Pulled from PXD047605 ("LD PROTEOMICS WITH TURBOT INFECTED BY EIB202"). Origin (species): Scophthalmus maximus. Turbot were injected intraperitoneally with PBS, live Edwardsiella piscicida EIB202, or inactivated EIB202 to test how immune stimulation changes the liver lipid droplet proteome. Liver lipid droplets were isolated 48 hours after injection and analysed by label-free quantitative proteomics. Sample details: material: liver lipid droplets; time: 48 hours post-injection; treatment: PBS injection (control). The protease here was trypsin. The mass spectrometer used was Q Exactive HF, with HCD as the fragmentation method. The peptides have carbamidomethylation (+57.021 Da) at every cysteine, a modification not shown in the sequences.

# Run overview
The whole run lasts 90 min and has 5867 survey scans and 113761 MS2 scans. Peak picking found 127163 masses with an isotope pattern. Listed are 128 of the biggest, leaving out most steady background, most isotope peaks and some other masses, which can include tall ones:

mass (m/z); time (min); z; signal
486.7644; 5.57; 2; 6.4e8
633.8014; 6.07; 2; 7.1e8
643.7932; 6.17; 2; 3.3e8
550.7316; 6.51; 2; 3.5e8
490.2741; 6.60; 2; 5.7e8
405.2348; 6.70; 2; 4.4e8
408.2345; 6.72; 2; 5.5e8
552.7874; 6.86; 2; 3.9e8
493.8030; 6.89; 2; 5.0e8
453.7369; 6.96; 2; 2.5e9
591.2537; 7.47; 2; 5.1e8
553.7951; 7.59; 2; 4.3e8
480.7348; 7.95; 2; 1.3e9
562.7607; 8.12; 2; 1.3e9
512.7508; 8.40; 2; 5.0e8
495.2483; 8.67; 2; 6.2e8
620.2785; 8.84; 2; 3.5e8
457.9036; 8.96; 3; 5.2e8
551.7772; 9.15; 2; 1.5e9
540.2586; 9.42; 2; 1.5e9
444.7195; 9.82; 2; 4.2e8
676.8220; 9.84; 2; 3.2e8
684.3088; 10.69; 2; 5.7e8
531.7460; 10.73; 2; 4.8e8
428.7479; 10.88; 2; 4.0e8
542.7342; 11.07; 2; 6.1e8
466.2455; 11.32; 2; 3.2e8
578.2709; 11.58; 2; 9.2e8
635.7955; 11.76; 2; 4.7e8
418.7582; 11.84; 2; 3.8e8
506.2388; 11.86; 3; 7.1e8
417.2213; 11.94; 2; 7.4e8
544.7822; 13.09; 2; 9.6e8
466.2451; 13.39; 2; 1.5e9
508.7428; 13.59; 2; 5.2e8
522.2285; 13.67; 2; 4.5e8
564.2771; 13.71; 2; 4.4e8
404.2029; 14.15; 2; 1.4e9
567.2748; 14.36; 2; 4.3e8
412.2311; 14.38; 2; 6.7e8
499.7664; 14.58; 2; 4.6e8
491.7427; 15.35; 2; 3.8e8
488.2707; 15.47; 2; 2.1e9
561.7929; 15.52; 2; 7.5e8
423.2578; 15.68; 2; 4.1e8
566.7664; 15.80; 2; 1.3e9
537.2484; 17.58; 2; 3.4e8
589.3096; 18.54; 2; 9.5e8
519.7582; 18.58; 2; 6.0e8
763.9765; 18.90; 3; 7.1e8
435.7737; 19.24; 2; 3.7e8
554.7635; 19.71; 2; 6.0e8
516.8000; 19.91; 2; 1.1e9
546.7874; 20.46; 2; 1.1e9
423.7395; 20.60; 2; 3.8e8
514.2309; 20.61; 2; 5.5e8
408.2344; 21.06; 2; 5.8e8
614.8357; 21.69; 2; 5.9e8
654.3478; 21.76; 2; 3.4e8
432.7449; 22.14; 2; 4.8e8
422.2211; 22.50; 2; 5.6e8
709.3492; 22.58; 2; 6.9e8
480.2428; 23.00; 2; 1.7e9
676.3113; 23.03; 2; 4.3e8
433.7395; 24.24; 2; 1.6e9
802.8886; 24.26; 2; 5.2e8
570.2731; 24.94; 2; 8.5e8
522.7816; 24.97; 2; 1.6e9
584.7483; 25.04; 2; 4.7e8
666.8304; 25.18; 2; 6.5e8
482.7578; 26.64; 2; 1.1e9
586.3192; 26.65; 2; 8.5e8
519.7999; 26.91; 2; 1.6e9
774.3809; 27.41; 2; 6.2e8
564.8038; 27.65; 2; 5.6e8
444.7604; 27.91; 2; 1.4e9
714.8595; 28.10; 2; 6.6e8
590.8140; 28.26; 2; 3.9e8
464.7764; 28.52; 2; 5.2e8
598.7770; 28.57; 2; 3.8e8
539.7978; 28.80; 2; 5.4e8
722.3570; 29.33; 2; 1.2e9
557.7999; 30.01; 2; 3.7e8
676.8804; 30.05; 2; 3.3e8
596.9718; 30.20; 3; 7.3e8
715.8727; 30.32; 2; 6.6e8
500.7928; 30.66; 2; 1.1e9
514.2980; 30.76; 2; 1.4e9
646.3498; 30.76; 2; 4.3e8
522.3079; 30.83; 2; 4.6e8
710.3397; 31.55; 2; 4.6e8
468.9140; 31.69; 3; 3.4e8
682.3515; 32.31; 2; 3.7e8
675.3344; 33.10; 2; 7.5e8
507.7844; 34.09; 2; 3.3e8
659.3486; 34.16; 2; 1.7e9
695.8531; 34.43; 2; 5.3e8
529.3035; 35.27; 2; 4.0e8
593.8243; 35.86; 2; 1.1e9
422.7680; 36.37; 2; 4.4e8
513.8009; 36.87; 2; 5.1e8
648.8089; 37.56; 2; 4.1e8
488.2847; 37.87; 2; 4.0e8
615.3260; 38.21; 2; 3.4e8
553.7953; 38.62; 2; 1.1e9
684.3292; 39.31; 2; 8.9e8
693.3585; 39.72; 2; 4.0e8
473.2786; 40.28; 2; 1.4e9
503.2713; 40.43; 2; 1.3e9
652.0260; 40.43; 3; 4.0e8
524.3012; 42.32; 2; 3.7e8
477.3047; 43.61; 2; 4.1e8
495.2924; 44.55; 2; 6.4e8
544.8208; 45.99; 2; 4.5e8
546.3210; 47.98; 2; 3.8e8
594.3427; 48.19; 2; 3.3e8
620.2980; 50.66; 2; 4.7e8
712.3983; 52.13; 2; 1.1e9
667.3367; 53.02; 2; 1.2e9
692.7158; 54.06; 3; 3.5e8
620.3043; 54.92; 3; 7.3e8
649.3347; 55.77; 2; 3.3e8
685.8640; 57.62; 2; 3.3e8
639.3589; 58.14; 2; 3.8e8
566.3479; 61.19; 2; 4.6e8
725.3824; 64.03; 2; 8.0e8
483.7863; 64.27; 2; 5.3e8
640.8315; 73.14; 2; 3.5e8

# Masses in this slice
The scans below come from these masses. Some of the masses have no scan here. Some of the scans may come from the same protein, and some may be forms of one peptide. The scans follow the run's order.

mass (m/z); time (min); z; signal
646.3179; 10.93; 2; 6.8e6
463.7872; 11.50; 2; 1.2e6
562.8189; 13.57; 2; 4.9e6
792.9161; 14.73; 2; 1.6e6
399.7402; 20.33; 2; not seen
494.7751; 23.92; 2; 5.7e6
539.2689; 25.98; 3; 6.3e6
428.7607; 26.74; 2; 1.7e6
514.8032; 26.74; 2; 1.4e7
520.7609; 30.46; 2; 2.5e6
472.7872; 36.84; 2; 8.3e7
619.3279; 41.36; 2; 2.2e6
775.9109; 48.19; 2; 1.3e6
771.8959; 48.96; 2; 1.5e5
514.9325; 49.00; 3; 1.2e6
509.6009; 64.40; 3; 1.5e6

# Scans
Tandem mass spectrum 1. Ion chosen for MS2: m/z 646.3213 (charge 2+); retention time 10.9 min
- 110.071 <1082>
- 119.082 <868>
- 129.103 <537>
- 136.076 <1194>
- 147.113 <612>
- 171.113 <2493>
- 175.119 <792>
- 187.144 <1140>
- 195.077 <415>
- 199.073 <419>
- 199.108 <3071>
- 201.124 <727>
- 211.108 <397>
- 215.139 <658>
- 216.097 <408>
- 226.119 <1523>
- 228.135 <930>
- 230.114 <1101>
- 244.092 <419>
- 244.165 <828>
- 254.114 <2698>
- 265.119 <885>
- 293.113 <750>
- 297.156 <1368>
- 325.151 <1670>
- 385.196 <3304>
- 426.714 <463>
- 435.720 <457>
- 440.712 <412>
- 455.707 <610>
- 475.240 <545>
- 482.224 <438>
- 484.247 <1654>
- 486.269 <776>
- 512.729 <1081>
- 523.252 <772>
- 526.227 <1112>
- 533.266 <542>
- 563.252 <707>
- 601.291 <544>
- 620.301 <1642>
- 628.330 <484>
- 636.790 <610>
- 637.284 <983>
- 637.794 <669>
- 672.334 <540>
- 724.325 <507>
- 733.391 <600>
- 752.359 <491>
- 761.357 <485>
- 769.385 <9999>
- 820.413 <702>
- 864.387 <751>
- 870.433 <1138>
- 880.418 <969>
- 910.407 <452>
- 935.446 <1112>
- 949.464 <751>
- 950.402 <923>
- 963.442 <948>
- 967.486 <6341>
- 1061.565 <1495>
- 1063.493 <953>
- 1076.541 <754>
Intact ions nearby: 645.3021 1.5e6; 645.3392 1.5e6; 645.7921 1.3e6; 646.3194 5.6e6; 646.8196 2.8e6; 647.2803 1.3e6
Ions assigned:
147.11	y1
244.17	y2
486.27	y4
601.29	y5
672.33	y6
769.39	y7
385.20	y7^2
870.43	y8
435.72	y8^2
967.49	y9
484.25	y9^2
254.11	b3
325.15	b4
523.25	b6
620.30	b7
129.10	y1-H2O
752.36	y7-NH3
426.71	y8-H2O^2
475.24	y9-H2O^2
226.12	a3
297.16	a4
171.11	internal PT-CO
199.11	internal PT
482.22	internal PTPAD
526.23	internal PADNQ
Peptide: (pyro)-QAAAPTPADNQPK
Confidence: strong, 90%

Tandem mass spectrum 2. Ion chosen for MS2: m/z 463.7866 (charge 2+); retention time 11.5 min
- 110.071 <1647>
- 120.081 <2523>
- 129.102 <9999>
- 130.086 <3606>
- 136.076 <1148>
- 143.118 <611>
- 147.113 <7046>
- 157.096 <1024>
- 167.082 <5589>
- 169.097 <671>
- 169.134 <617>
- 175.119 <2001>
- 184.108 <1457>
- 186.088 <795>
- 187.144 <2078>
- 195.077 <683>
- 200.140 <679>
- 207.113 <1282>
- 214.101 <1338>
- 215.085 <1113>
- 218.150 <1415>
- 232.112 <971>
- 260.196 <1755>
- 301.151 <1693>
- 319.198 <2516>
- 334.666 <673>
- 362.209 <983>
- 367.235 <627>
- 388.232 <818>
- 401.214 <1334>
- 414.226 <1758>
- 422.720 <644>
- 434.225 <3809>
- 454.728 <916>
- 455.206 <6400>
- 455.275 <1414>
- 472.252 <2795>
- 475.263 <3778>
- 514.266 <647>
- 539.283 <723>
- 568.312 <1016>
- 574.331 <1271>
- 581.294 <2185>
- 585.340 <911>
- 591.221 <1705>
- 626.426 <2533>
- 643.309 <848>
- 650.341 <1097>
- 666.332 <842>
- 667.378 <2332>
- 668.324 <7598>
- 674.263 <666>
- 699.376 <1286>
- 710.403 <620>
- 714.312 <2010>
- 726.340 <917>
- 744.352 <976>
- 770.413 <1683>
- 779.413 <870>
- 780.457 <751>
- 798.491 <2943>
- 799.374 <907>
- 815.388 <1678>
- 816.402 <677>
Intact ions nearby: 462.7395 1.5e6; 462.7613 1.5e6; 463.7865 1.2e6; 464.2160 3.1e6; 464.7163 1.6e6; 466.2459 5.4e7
Ions assigned:
147.11	y1
260.20	y2
626.43	y6
301.15	b3
568.31	b6
667.38	b7
780.46	b8
129.10	y1-H2O
130.09	y1-NH3
169.10	b2-NH3
455.28	precursor-NH3^2
Peptide: KGDPVAVLK
Confidence: strong, 95%

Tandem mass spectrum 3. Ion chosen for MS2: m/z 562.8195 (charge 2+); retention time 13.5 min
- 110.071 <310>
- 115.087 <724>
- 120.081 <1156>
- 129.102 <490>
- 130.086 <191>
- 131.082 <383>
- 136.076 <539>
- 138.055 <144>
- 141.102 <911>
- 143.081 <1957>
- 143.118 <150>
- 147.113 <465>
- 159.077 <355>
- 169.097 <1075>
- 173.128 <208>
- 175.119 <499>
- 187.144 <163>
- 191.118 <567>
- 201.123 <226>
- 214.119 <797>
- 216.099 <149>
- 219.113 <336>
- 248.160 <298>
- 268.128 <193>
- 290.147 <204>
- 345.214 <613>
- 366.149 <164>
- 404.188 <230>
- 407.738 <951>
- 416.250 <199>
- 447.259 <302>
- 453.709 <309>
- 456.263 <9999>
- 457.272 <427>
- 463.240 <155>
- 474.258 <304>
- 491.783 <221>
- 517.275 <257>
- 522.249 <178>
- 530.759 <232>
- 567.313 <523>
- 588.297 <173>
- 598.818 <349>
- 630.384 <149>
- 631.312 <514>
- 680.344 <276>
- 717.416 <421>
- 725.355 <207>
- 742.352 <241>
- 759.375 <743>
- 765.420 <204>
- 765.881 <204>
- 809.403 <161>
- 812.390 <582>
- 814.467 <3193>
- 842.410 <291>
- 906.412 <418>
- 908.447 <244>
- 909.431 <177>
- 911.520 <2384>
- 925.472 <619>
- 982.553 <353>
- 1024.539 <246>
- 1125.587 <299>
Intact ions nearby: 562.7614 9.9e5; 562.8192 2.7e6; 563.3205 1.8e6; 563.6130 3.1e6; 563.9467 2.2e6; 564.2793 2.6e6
Ions assigned:
147.11	y1
248.16	y2
345.21	y3
416.25	y4
630.38	y6
717.42	y7
814.47	y8
407.74	y8^2
911.52	y9
456.26	y9^2
982.55	y10
491.78	y10^2
143.08	b2
214.12	b3
129.10	y1-H2O
130.09	y1-NH3
447.26	y9-H2O^2
115.09	a2
141.10	internal AP-CO
169.10	internal AP
567.31	internal PPSTLA
Peptide: AAAPPSTLAPTK
Confidence: very strong, 99%
Looks chimeric with: FAM(ox)QNLNDR, charge 2, m/z 562.76; its peaks: y1 175.12, b2 219.11, y2 290.15, b3 366.15, y3 404.19, y4 517.28, y5 631.31, y6 759.38, y7 906.41

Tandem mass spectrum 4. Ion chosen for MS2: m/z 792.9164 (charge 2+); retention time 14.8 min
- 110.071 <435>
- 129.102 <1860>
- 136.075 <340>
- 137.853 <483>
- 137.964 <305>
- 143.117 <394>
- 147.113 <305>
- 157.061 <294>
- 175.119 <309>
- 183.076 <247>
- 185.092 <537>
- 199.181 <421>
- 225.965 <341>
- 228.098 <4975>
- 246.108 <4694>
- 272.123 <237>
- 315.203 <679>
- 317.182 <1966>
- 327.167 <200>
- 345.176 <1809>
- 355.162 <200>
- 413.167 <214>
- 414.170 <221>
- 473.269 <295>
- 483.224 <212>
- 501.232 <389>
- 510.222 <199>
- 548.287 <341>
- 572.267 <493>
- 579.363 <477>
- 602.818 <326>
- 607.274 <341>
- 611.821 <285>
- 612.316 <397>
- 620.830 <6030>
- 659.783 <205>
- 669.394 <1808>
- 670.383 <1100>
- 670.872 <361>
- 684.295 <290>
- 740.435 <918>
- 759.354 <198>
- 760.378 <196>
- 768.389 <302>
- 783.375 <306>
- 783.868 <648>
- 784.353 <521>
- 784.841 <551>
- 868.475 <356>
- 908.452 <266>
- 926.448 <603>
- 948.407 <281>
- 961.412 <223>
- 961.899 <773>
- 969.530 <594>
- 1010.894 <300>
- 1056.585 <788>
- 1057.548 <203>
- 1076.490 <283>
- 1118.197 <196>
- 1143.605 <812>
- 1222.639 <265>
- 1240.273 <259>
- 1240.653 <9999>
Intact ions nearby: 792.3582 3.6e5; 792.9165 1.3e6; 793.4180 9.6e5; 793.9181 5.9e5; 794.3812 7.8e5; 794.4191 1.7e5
Ions assigned:
147.11	y1
315.20	y3
473.27	y5
669.39	y7
740.44	y8
969.53	y10
1143.61	y12
1240.65	y13
620.83	y13^2
246.11	b3
345.18	b4
129.10	y1-H2O
1222.64	y13-H2O
611.82	y13-H2O^2
612.32	y13-NH3^2
157.06	b2-H2O
228.10	b3-H2O
327.17	b4-H2O
317.18	a4
185.09	internal PS
272.12	internal PSS
501.23	internal PSSTQ
572.27	internal PSSTQA
Peptide: SSAVPSSTQAPVSAPAK
Confidence: very strong, 99%

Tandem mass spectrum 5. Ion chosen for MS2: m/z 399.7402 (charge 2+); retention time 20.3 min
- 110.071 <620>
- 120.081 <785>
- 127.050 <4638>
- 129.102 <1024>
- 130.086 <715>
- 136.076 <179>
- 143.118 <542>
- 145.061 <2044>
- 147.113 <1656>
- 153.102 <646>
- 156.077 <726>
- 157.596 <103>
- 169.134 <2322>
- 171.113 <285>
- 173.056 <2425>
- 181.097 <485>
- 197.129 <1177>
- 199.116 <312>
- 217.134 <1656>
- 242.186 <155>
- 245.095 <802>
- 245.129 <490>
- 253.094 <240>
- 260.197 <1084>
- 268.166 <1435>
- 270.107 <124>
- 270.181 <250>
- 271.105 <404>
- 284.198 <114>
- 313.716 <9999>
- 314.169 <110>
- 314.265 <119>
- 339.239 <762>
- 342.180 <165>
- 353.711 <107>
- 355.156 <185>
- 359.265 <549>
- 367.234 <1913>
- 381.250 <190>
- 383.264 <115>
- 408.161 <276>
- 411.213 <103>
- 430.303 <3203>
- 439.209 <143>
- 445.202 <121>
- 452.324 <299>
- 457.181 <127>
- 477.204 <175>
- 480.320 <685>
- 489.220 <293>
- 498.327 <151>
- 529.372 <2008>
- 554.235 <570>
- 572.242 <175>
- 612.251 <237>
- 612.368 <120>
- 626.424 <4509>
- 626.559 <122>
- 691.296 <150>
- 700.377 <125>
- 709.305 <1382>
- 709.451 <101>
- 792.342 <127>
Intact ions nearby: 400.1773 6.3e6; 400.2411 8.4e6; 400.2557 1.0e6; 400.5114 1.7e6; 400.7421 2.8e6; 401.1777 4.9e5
Compared with scan 2, this peptide measures about 128.09 Da lighter. The peaks in common include scan 2's y1, y2 and y6. Moved by the same mass: that scan's b3 to 173.06 (b2 here).
Ions assigned:
147.11	y1
260.20	y2
359.27	y3
430.30	y4
529.37	y5
626.42	y6
313.72	y6^2
173.06	b2
270.11	b3
129.10	y1-H2O
130.09	y1-NH3
242.19	y2-H2O
145.06	a2
143.12	internal VA-CO
169.13	internal PV-CO
171.11	internal VA
197.13	internal PV
268.17	internal PVA
270.18	internal VAV
284.20	internal AVL
367.23	internal PVAV
383.26	internal VAVL
480.32	internal PVAVL
Peptide: GDPVAVLK
Confidence: very strong, 99%

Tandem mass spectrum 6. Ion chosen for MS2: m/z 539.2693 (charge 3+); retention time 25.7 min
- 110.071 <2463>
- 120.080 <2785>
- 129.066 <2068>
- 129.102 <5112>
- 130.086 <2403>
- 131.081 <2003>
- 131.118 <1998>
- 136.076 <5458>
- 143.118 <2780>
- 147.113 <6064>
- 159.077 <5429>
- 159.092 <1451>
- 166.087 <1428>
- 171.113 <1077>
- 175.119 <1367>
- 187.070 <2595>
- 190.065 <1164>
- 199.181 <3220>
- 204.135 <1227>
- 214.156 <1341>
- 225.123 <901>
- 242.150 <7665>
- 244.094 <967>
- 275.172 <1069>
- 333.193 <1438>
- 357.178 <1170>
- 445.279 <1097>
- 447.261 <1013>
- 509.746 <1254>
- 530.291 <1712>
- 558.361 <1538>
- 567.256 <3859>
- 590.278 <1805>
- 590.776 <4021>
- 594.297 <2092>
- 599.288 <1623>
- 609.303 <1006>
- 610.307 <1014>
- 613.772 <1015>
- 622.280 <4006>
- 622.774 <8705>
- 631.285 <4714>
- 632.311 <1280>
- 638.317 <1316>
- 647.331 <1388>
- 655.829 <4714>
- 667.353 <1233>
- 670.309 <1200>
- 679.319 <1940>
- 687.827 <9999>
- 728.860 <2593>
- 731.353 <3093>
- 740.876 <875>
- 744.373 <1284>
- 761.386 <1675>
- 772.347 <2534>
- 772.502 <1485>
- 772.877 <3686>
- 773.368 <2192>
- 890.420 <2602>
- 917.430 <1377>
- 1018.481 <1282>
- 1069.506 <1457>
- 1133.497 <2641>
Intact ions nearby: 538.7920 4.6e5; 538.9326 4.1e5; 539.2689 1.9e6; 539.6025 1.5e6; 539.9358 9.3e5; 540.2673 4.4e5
Ions assigned:
147.11	y1
275.17	y2
447.26	y4
594.30	y5
731.35	y6
917.43	y7
1018.48	y8
509.75	y8^2
1133.50	y9
567.26	y9^2
631.29	y10^2
687.83	y11^2
744.37	y12^2
772.88	y13^2
129.07	b2
242.15	b3
129.10	y1-H2O
130.09	y1-NH3
530.29	y5-CH4SO
667.35	y6-CH4SO
357.18	y6-H2O^2
1069.51	y9-CH4SO
599.29	y10-CH4SO^2
622.28	y10-H2O^2
622.77	y10-NH3^2
655.83	y11-CH4SO^2
679.32	y11-NH3^2
740.88	y13-CH4SO^2
214.16	a3
143.12	internal GI-CO
171.11	internal GI
244.09	internal QD
110.07	immonium H
159.09	immonium W
Peptide: AGIIQDTWHM(ox)ATQK
Confidence: very strong, 99%

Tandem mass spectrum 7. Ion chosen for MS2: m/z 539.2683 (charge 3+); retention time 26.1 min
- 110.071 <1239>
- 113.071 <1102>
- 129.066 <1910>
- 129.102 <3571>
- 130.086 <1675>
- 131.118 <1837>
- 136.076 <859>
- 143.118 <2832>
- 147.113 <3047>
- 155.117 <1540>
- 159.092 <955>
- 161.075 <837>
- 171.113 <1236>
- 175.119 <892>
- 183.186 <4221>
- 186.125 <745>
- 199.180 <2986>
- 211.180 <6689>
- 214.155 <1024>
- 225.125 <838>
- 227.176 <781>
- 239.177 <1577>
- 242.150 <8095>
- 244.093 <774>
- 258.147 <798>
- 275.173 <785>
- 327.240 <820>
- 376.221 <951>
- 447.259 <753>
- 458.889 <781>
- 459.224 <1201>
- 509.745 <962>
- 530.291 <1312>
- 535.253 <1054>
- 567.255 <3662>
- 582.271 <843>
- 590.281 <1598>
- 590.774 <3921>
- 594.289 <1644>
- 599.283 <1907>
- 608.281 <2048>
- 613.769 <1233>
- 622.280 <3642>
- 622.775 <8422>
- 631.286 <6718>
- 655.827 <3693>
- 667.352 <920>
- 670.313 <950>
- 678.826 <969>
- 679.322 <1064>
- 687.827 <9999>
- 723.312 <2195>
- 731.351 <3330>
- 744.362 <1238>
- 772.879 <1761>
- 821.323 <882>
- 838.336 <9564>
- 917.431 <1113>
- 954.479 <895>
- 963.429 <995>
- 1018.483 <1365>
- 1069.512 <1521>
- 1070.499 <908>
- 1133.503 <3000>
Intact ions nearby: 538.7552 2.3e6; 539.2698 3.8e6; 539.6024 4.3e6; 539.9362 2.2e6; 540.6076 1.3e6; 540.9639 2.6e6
Same precursor as scan 6 and at about the same time. The peaks in common include scan 6's y8, y8^2, y9, y9^2, y10^2, y11^2, y12^2 and y13^2.
Ions assigned:
147.11	y1
275.17	y2
376.22	y3
447.26	y4
594.29	y5
731.35	y6
917.43	y7
459.22	y7^2
1018.48	y8
509.75	y8^2
1133.50	y9
567.26	y9^2
631.29	y10^2
687.83	y11^2
458.89	y11^3
744.36	y12^2
772.88	y13^2
129.07	b2
242.15	b3
129.10	y1-H2O
130.09	y1-NH3
258.15	y2-NH3
530.29	y5-CH4SO
667.35	y6-CH4SO
954.48	y8-CH4SO
1069.51	y9-CH4SO
535.25	y9-CH4SO^2
599.28	y10-CH4SO^2
622.28	y10-H2O^2
622.78	y10-NH3^2
655.83	y11-CH4SO^2
678.83	y11-H2O^2
679.32	y11-NH3^2
214.16	a3
143.12	internal GI-CO
171.11	internal GI
199.18	internal II-CO
227.18	internal II
244.09	internal QD
110.07	immonium H
159.09	immonium W
Peptide: AGIIQDTWHM(ox)ATQK
Confidence: very strong, 99%

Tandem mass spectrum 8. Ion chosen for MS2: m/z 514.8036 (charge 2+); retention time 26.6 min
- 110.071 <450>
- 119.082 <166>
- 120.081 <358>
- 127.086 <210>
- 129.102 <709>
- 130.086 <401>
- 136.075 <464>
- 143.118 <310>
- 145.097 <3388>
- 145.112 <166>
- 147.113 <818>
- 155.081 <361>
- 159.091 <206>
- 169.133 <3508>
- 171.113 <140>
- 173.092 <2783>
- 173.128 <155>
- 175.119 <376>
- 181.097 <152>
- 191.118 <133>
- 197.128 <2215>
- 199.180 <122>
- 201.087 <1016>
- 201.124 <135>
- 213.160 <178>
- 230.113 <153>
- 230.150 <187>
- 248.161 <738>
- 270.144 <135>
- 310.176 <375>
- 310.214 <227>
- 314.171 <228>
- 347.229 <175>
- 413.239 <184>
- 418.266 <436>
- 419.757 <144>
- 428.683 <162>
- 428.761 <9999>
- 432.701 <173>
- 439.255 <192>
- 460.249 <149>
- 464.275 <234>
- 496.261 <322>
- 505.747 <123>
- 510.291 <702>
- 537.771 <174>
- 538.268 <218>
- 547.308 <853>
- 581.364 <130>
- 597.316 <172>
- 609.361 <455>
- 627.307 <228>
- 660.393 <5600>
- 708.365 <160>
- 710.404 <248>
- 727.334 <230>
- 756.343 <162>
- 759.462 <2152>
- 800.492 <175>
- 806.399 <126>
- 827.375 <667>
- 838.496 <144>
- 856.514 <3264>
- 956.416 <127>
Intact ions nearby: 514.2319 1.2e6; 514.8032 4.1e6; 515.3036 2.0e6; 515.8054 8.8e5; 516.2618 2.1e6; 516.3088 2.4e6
Ions assigned:
147.11	y1
248.16	y2
347.23	y3
418.27	y4
547.31	y5
660.39	y6
759.46	y7
856.51	y8
428.76	y8^2
464.28	y9^2
173.09	b2
270.14	b3
129.10	y1-H2O
130.09	y1-NH3
230.15	y2-H2O
838.50	y8-H2O
419.76	y8-H2O^2
155.08	b2-H2O
145.10	a2
143.12	internal AV-CO
169.13	internal PV-CO
171.11	internal AV
173.13	internal VT-CO
197.13	internal PV
201.09	internal EA
201.12	internal VT
213.16	internal VL
310.21	internal PVL
314.17	internal LEA
413.24	internal VLEA
439.26	internal PVLE
510.29	internal PVLEA
609.36	internal PVLEAV
Peptide: TAPVLEAVTK
Confidence: very strong, 99%

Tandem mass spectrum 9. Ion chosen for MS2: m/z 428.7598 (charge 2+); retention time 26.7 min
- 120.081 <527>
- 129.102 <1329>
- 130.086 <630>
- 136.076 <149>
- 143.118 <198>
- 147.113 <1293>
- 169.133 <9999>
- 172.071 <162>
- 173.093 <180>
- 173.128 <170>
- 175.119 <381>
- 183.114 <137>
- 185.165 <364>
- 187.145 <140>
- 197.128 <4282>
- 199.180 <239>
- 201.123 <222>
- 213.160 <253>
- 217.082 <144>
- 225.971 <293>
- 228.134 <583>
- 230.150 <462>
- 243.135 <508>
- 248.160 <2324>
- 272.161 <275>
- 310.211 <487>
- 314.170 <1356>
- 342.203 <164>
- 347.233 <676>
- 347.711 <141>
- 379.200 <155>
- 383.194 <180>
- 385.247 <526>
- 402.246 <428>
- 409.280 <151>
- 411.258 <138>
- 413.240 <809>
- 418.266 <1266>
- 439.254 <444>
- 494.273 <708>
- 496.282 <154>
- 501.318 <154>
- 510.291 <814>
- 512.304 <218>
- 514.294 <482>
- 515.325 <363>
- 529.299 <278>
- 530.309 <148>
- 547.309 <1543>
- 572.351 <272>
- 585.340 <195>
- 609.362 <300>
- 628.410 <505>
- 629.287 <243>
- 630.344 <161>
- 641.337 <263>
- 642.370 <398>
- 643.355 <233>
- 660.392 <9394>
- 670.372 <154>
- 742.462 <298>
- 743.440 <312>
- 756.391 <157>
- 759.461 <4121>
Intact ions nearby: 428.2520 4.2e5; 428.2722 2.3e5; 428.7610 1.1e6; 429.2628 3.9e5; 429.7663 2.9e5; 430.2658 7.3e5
Against scan 8, this peptide measures about 172.09 Da lighter. The two peak together, so the shorter may have broken off the longer in the ion source. Shared peaks include scan 8's y1, y2, y4, y5, y6 and y7.
Ions assigned:
147.11	y1
248.16	y2
418.27	y4
547.31	y5
660.39	y6
759.46	y7
197.13	b2
310.21	b3
439.25	b4
510.29	b5
609.36	b6
129.10	y1-H2O
130.09	y1-NH3
230.15	y2-H2O
201.12	y4-NH3^2
529.30	y5-H2O
169.13	a2
411.26	a4
185.17	internal VL-CO
213.16	internal VL
243.14	internal LE
272.16	internal AVT
314.17	internal LEA
342.20	internal VLE
413.24	internal VLEA
Peptide: PVLEAVTK
Confidence: very strong, 99%

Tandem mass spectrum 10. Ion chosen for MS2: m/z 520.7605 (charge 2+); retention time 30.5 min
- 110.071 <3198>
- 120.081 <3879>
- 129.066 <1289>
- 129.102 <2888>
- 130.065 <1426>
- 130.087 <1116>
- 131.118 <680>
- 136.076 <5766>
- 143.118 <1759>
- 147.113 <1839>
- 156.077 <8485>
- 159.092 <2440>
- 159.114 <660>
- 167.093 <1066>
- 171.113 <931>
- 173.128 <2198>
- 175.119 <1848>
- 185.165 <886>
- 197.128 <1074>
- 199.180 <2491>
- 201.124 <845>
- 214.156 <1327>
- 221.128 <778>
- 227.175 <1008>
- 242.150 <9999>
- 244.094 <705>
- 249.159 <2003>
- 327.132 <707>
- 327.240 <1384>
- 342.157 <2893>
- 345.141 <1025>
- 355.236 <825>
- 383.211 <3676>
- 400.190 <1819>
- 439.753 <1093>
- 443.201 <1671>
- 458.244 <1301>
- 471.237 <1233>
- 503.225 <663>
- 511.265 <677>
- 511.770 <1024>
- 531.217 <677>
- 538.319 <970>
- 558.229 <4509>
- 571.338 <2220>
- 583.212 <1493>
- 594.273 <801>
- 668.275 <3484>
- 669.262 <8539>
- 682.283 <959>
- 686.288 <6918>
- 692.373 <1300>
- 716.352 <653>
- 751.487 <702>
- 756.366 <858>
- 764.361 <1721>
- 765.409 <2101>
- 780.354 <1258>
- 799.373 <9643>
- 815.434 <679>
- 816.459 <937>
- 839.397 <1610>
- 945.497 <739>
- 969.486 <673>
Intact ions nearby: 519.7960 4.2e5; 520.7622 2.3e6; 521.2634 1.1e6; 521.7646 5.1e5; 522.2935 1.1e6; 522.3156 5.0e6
Compared with scan 7, this peptide measures about 575.28 Da lighter. The peaks in common include that scan's b2 and b3. Shifted by that mass, divided by the ion's charge: that scan's y6 to 156.08 (y1 here), y7 to 342.16 (y2 here), y8 to 443.20 (y3 here), y9 to 558.23 (y4 here), y11^2 to 400.19 (y6^2 here).
Ions assigned:
156.08	y1
342.16	y2
443.20	y3
558.23	y4
686.29	y5
799.37	y6
400.19	y6^2
969.49	y8
129.07	b2
242.15	b3
355.24	b4
668.28	y5-H2O
669.26	y5-NH3
214.16	a3
327.24	a4
143.12	internal GI-CO
171.11	internal GI
199.18	internal II-CO
227.18	internal II
244.09	internal QD
327.13	internal QDT-H2O
345.14	internal QDT
531.22	internal QDTW
110.07	immonium H
159.09	immonium W
Peptide: AGIIQDTWH
Confidence: very strong, 99%

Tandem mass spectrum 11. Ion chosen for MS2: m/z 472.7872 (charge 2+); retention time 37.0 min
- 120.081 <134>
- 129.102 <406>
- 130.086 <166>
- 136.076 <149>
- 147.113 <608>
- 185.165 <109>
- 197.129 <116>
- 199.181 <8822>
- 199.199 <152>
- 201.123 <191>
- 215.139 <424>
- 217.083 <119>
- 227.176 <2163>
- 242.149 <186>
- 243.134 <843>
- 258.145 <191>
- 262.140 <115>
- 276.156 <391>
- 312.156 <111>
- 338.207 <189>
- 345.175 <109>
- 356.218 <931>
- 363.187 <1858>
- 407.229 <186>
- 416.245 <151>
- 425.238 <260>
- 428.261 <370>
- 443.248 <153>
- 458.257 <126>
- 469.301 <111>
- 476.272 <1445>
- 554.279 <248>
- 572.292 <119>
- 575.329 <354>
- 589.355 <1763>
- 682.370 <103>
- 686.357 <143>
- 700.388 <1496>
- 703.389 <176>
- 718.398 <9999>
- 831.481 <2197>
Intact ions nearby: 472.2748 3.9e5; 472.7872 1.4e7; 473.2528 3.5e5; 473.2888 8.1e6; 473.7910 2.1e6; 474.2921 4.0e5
Ions assigned:
147.11	y1
276.16	y2
363.19	y3
476.27	y4
589.36	y5
718.40	y6
831.48	y7
416.25	y7^2
227.18	b2
356.22	b3
469.30	b4
129.10	y1-H2O
130.09	y1-NH3
258.15	y2-H2O
345.18	y3-H2O
458.26	y4-H2O
700.39	y6-H2O
338.21	b3-H2O
199.18	a2
201.12	internal LS
215.14	internal IE-CO
217.08	internal SE
243.13	internal IE
443.25	internal EILS
Peptide: LIEILSEK
Confidence: very strong, 98%

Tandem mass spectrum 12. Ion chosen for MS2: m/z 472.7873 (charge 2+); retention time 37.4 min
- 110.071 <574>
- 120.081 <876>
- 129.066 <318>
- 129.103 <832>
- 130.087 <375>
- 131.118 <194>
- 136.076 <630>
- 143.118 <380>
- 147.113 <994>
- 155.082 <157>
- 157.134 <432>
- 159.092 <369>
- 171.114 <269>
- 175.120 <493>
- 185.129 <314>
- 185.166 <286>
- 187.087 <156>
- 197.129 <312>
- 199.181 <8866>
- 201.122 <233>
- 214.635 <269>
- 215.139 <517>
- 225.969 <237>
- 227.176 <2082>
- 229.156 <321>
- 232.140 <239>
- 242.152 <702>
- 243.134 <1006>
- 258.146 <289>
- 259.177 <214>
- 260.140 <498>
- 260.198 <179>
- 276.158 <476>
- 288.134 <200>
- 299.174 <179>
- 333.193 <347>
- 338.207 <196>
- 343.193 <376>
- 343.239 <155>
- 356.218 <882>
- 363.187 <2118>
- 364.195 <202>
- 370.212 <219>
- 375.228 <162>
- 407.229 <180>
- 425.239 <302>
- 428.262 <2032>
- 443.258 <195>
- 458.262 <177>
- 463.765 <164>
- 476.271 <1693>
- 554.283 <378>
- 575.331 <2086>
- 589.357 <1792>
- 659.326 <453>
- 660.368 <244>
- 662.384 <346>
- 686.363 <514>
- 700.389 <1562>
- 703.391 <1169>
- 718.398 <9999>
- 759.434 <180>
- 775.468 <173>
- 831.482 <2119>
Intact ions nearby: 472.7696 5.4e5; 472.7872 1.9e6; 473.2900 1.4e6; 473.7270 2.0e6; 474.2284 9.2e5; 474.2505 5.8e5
The same precursor as scan 11 and at about the same time. Recurring here: scan 11's b3, y1, y2, y3, y4, y5, y6 and y7.
Ions assigned:
147.11	y1
276.16	y2
363.19	y3
476.27	y4
589.36	y5
718.40	y6
831.48	y7
227.18	b2
356.22	b3
129.10	y1-H2O
130.09	y1-NH3
258.15	y2-H2O
458.26	y4-H2O
700.39	y6-H2O
338.21	b3-H2O
199.18	a2
201.12	internal LS
215.14	internal IE-CO
243.13	internal IE
Peptide: LIEILSEK
Confidence: very strong, 98%

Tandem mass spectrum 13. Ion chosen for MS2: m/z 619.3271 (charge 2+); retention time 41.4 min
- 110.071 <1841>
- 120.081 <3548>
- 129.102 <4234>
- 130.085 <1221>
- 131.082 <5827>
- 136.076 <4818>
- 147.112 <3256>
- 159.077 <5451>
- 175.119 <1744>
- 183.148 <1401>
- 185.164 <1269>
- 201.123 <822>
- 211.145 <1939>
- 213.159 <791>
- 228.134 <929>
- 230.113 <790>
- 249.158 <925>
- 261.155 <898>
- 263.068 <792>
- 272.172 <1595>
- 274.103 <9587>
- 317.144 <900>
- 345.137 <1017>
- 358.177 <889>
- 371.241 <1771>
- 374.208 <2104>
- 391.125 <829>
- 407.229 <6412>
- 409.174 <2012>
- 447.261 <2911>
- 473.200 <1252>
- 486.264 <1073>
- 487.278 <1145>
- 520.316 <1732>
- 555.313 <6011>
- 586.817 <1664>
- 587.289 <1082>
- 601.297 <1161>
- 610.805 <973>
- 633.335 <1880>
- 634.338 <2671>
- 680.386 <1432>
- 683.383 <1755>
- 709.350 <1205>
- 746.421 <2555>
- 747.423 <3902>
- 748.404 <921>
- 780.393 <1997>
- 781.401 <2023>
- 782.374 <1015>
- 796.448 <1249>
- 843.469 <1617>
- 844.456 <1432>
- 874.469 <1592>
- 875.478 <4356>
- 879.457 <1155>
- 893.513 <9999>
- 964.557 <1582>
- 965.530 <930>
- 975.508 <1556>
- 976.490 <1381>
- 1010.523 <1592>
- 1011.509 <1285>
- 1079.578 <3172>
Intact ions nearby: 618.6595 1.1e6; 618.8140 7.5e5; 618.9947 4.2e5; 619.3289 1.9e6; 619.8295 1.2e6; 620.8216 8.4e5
Ions assigned:
147.11	y1
407.23	y3
520.32	y4
683.38	y5
893.51	y7
447.26	y7^2
964.56	y8
1079.58	y9
159.08	b2
274.10	b3
345.14	b4
129.10	y1-H2O
130.09	y1-NH3
131.08	a2
317.14	a4
183.15	internal PL-CO
211.15	internal PL
374.21	internal PLY
136.08	immonium Y
Peptide: SADAPLYLPYK
Confidence: very strong, 99%

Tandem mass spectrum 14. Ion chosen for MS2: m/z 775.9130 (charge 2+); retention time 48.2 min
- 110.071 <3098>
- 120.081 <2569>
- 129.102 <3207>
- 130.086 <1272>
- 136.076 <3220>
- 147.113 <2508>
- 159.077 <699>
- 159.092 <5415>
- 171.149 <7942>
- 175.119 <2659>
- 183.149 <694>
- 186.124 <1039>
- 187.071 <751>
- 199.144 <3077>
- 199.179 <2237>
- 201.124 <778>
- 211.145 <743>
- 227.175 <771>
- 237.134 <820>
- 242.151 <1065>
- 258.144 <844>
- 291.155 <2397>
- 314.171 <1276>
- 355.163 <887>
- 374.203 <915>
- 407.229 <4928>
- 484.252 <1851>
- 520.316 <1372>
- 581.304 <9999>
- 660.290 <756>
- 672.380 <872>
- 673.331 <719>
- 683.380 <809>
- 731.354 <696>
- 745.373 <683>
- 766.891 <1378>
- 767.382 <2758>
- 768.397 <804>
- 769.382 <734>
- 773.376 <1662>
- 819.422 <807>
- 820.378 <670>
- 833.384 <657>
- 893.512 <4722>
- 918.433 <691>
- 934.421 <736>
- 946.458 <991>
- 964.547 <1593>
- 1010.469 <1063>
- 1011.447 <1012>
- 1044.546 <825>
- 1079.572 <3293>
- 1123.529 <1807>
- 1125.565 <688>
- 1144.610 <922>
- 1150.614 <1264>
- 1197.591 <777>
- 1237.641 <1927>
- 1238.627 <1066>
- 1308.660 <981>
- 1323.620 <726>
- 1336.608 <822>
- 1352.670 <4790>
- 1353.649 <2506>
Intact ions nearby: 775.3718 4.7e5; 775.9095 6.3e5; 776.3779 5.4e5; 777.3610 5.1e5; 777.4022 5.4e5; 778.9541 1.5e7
Compared with scan 13, this peptide measures about 313.17 Da heavier. Recurring here: that scan's y1, y3, y4, y5, y7, y8 and y9.
Ions assigned:
147.11	y1
407.23	y3
520.32	y4
683.38	y5
893.51	y7
964.55	y8
1079.57	y9
1150.61	y10
1237.64	y11
1352.67	y12
199.14	b2
314.17	b3
129.10	y1-H2O
130.09	y1-NH3
171.15	a2
159.08	internal SA
183.15	internal PL-CO
187.07	internal AD
211.15	internal PL
355.16	internal ADAP
136.08	immonium Y
Peptide: VVDSADAPLYLPYK
Confidence: very strong, 99%

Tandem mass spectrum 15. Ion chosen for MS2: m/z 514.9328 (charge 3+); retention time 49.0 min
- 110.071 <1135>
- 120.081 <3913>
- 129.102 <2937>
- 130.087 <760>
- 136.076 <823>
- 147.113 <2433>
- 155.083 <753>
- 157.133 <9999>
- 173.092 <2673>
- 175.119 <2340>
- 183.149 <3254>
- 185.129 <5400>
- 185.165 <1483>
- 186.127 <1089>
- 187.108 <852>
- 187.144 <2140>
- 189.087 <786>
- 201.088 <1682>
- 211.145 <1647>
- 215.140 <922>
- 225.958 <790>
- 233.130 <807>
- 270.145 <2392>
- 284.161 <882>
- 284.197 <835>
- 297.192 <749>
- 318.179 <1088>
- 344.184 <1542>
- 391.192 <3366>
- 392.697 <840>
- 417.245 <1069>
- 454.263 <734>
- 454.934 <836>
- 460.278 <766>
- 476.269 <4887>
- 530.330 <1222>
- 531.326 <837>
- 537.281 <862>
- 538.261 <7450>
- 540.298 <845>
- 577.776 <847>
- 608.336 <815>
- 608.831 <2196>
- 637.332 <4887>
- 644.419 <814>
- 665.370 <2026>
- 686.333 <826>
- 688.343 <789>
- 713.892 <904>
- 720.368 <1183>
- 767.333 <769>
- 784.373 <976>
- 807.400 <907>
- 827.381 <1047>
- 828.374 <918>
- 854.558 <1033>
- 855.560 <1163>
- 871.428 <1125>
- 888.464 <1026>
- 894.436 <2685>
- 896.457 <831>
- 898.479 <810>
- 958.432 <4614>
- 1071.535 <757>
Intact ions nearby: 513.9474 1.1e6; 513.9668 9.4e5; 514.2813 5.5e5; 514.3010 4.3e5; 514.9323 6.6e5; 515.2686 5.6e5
Ions assigned:
175.12	y1
391.19	y3
538.26	y4
637.33	y5
784.37	y6
958.43	y8
185.13	b2
284.20	b3
720.37	y6-CH4SO
767.33	y6-NH3
807.40	y7-CH4SO
894.44	y8-CH4SO
577.78	y10-H2O^2
454.26	b5-H2O
157.13	a2
187.11	internal VS
187.14	internal TI-CO
189.09	internal ST
215.14	internal TI
120.08	immonium F
Peptide: ALVSTISSM(ox)VFSER
Confidence: very strong, 99%

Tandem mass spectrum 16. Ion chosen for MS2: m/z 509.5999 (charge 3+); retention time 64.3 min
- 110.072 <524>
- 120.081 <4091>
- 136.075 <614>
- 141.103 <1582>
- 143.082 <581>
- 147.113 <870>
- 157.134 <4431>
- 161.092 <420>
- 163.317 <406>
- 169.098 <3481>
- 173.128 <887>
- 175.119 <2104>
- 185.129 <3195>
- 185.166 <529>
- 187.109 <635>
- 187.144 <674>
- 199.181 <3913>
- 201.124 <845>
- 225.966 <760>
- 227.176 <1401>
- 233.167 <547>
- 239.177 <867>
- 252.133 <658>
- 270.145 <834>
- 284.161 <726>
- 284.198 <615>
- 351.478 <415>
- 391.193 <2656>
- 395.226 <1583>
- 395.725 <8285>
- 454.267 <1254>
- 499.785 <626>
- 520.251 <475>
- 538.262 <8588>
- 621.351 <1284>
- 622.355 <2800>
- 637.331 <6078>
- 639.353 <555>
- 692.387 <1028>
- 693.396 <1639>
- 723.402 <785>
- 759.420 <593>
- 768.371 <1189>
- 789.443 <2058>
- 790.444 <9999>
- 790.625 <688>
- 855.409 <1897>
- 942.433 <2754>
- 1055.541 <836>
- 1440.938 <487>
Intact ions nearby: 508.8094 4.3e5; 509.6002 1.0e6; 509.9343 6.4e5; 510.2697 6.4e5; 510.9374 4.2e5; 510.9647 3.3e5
Against scan 15, the neutral mass is about 16.00 Da lighter. The peaks in common include that scan's b2, b3, y1, y3, y4 and y5. Moved by the same mass: that scan's y6 to 768.37, y8 to 942.43.
Ions assigned:
175.12	y1
391.19	y3
538.26	y4
637.33	y5
768.37	y6
855.41	y7
942.43	y8
185.13	b2
284.20	b3
759.42	b8
520.25	y4-H2O
454.27	b5-H2O
157.13	a2
169.10	internal VS-H2O
173.13	internal IS-CO
187.11	internal VS
201.12	internal IS
120.08	immonium F
Peptide: ALVSTISSMVFSER
Confidence: very strong, 99%

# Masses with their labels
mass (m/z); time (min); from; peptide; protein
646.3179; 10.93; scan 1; (pyro)-QAAAPTPADNQPK; rrbp1a
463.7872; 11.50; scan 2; KGDPVAVLK; rrbp1a
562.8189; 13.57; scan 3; AAAPPSTLAPTK; rrbp1a
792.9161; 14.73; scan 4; SSAVPSSTQAPVSAPAK; rrbp1a
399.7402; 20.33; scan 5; GDPVAVLK; rrbp1a
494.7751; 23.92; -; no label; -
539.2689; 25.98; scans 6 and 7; AGIIQDTWHM(ox)ATQK; rrbp1a
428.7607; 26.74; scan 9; PVLEAVTK; rrbp1a
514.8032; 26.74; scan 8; TAPVLEAVTK; rrbp1a
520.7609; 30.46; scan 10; AGIIQDTWH; rrbp1a
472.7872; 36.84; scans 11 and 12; LIEILSEK; rrbp1a
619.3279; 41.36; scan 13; SADAPLYLPYK; rrbp1a
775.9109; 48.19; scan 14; VVDSADAPLYLPYK; rrbp1a
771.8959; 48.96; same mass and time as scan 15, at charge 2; ALVSTISSM(ox)VFSER; rrbp1a
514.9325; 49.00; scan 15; ALVSTISSM(ox)VFSER; rrbp1a
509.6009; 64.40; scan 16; ALVSTISSMVFSER; rrbp1a

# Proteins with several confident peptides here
- Scans 1, 2, 3, 4, 5, 6, 7, 8, 9, 10, 11, 12, 13, 14, 15 and 16: 13 peptides of Ribosome binding protein 1a (rrbp1a, A0A8D3AB82). These scans cover residues 123-135, 182-210, 303-312, 351-378 and 383-412 of its 1144 residues.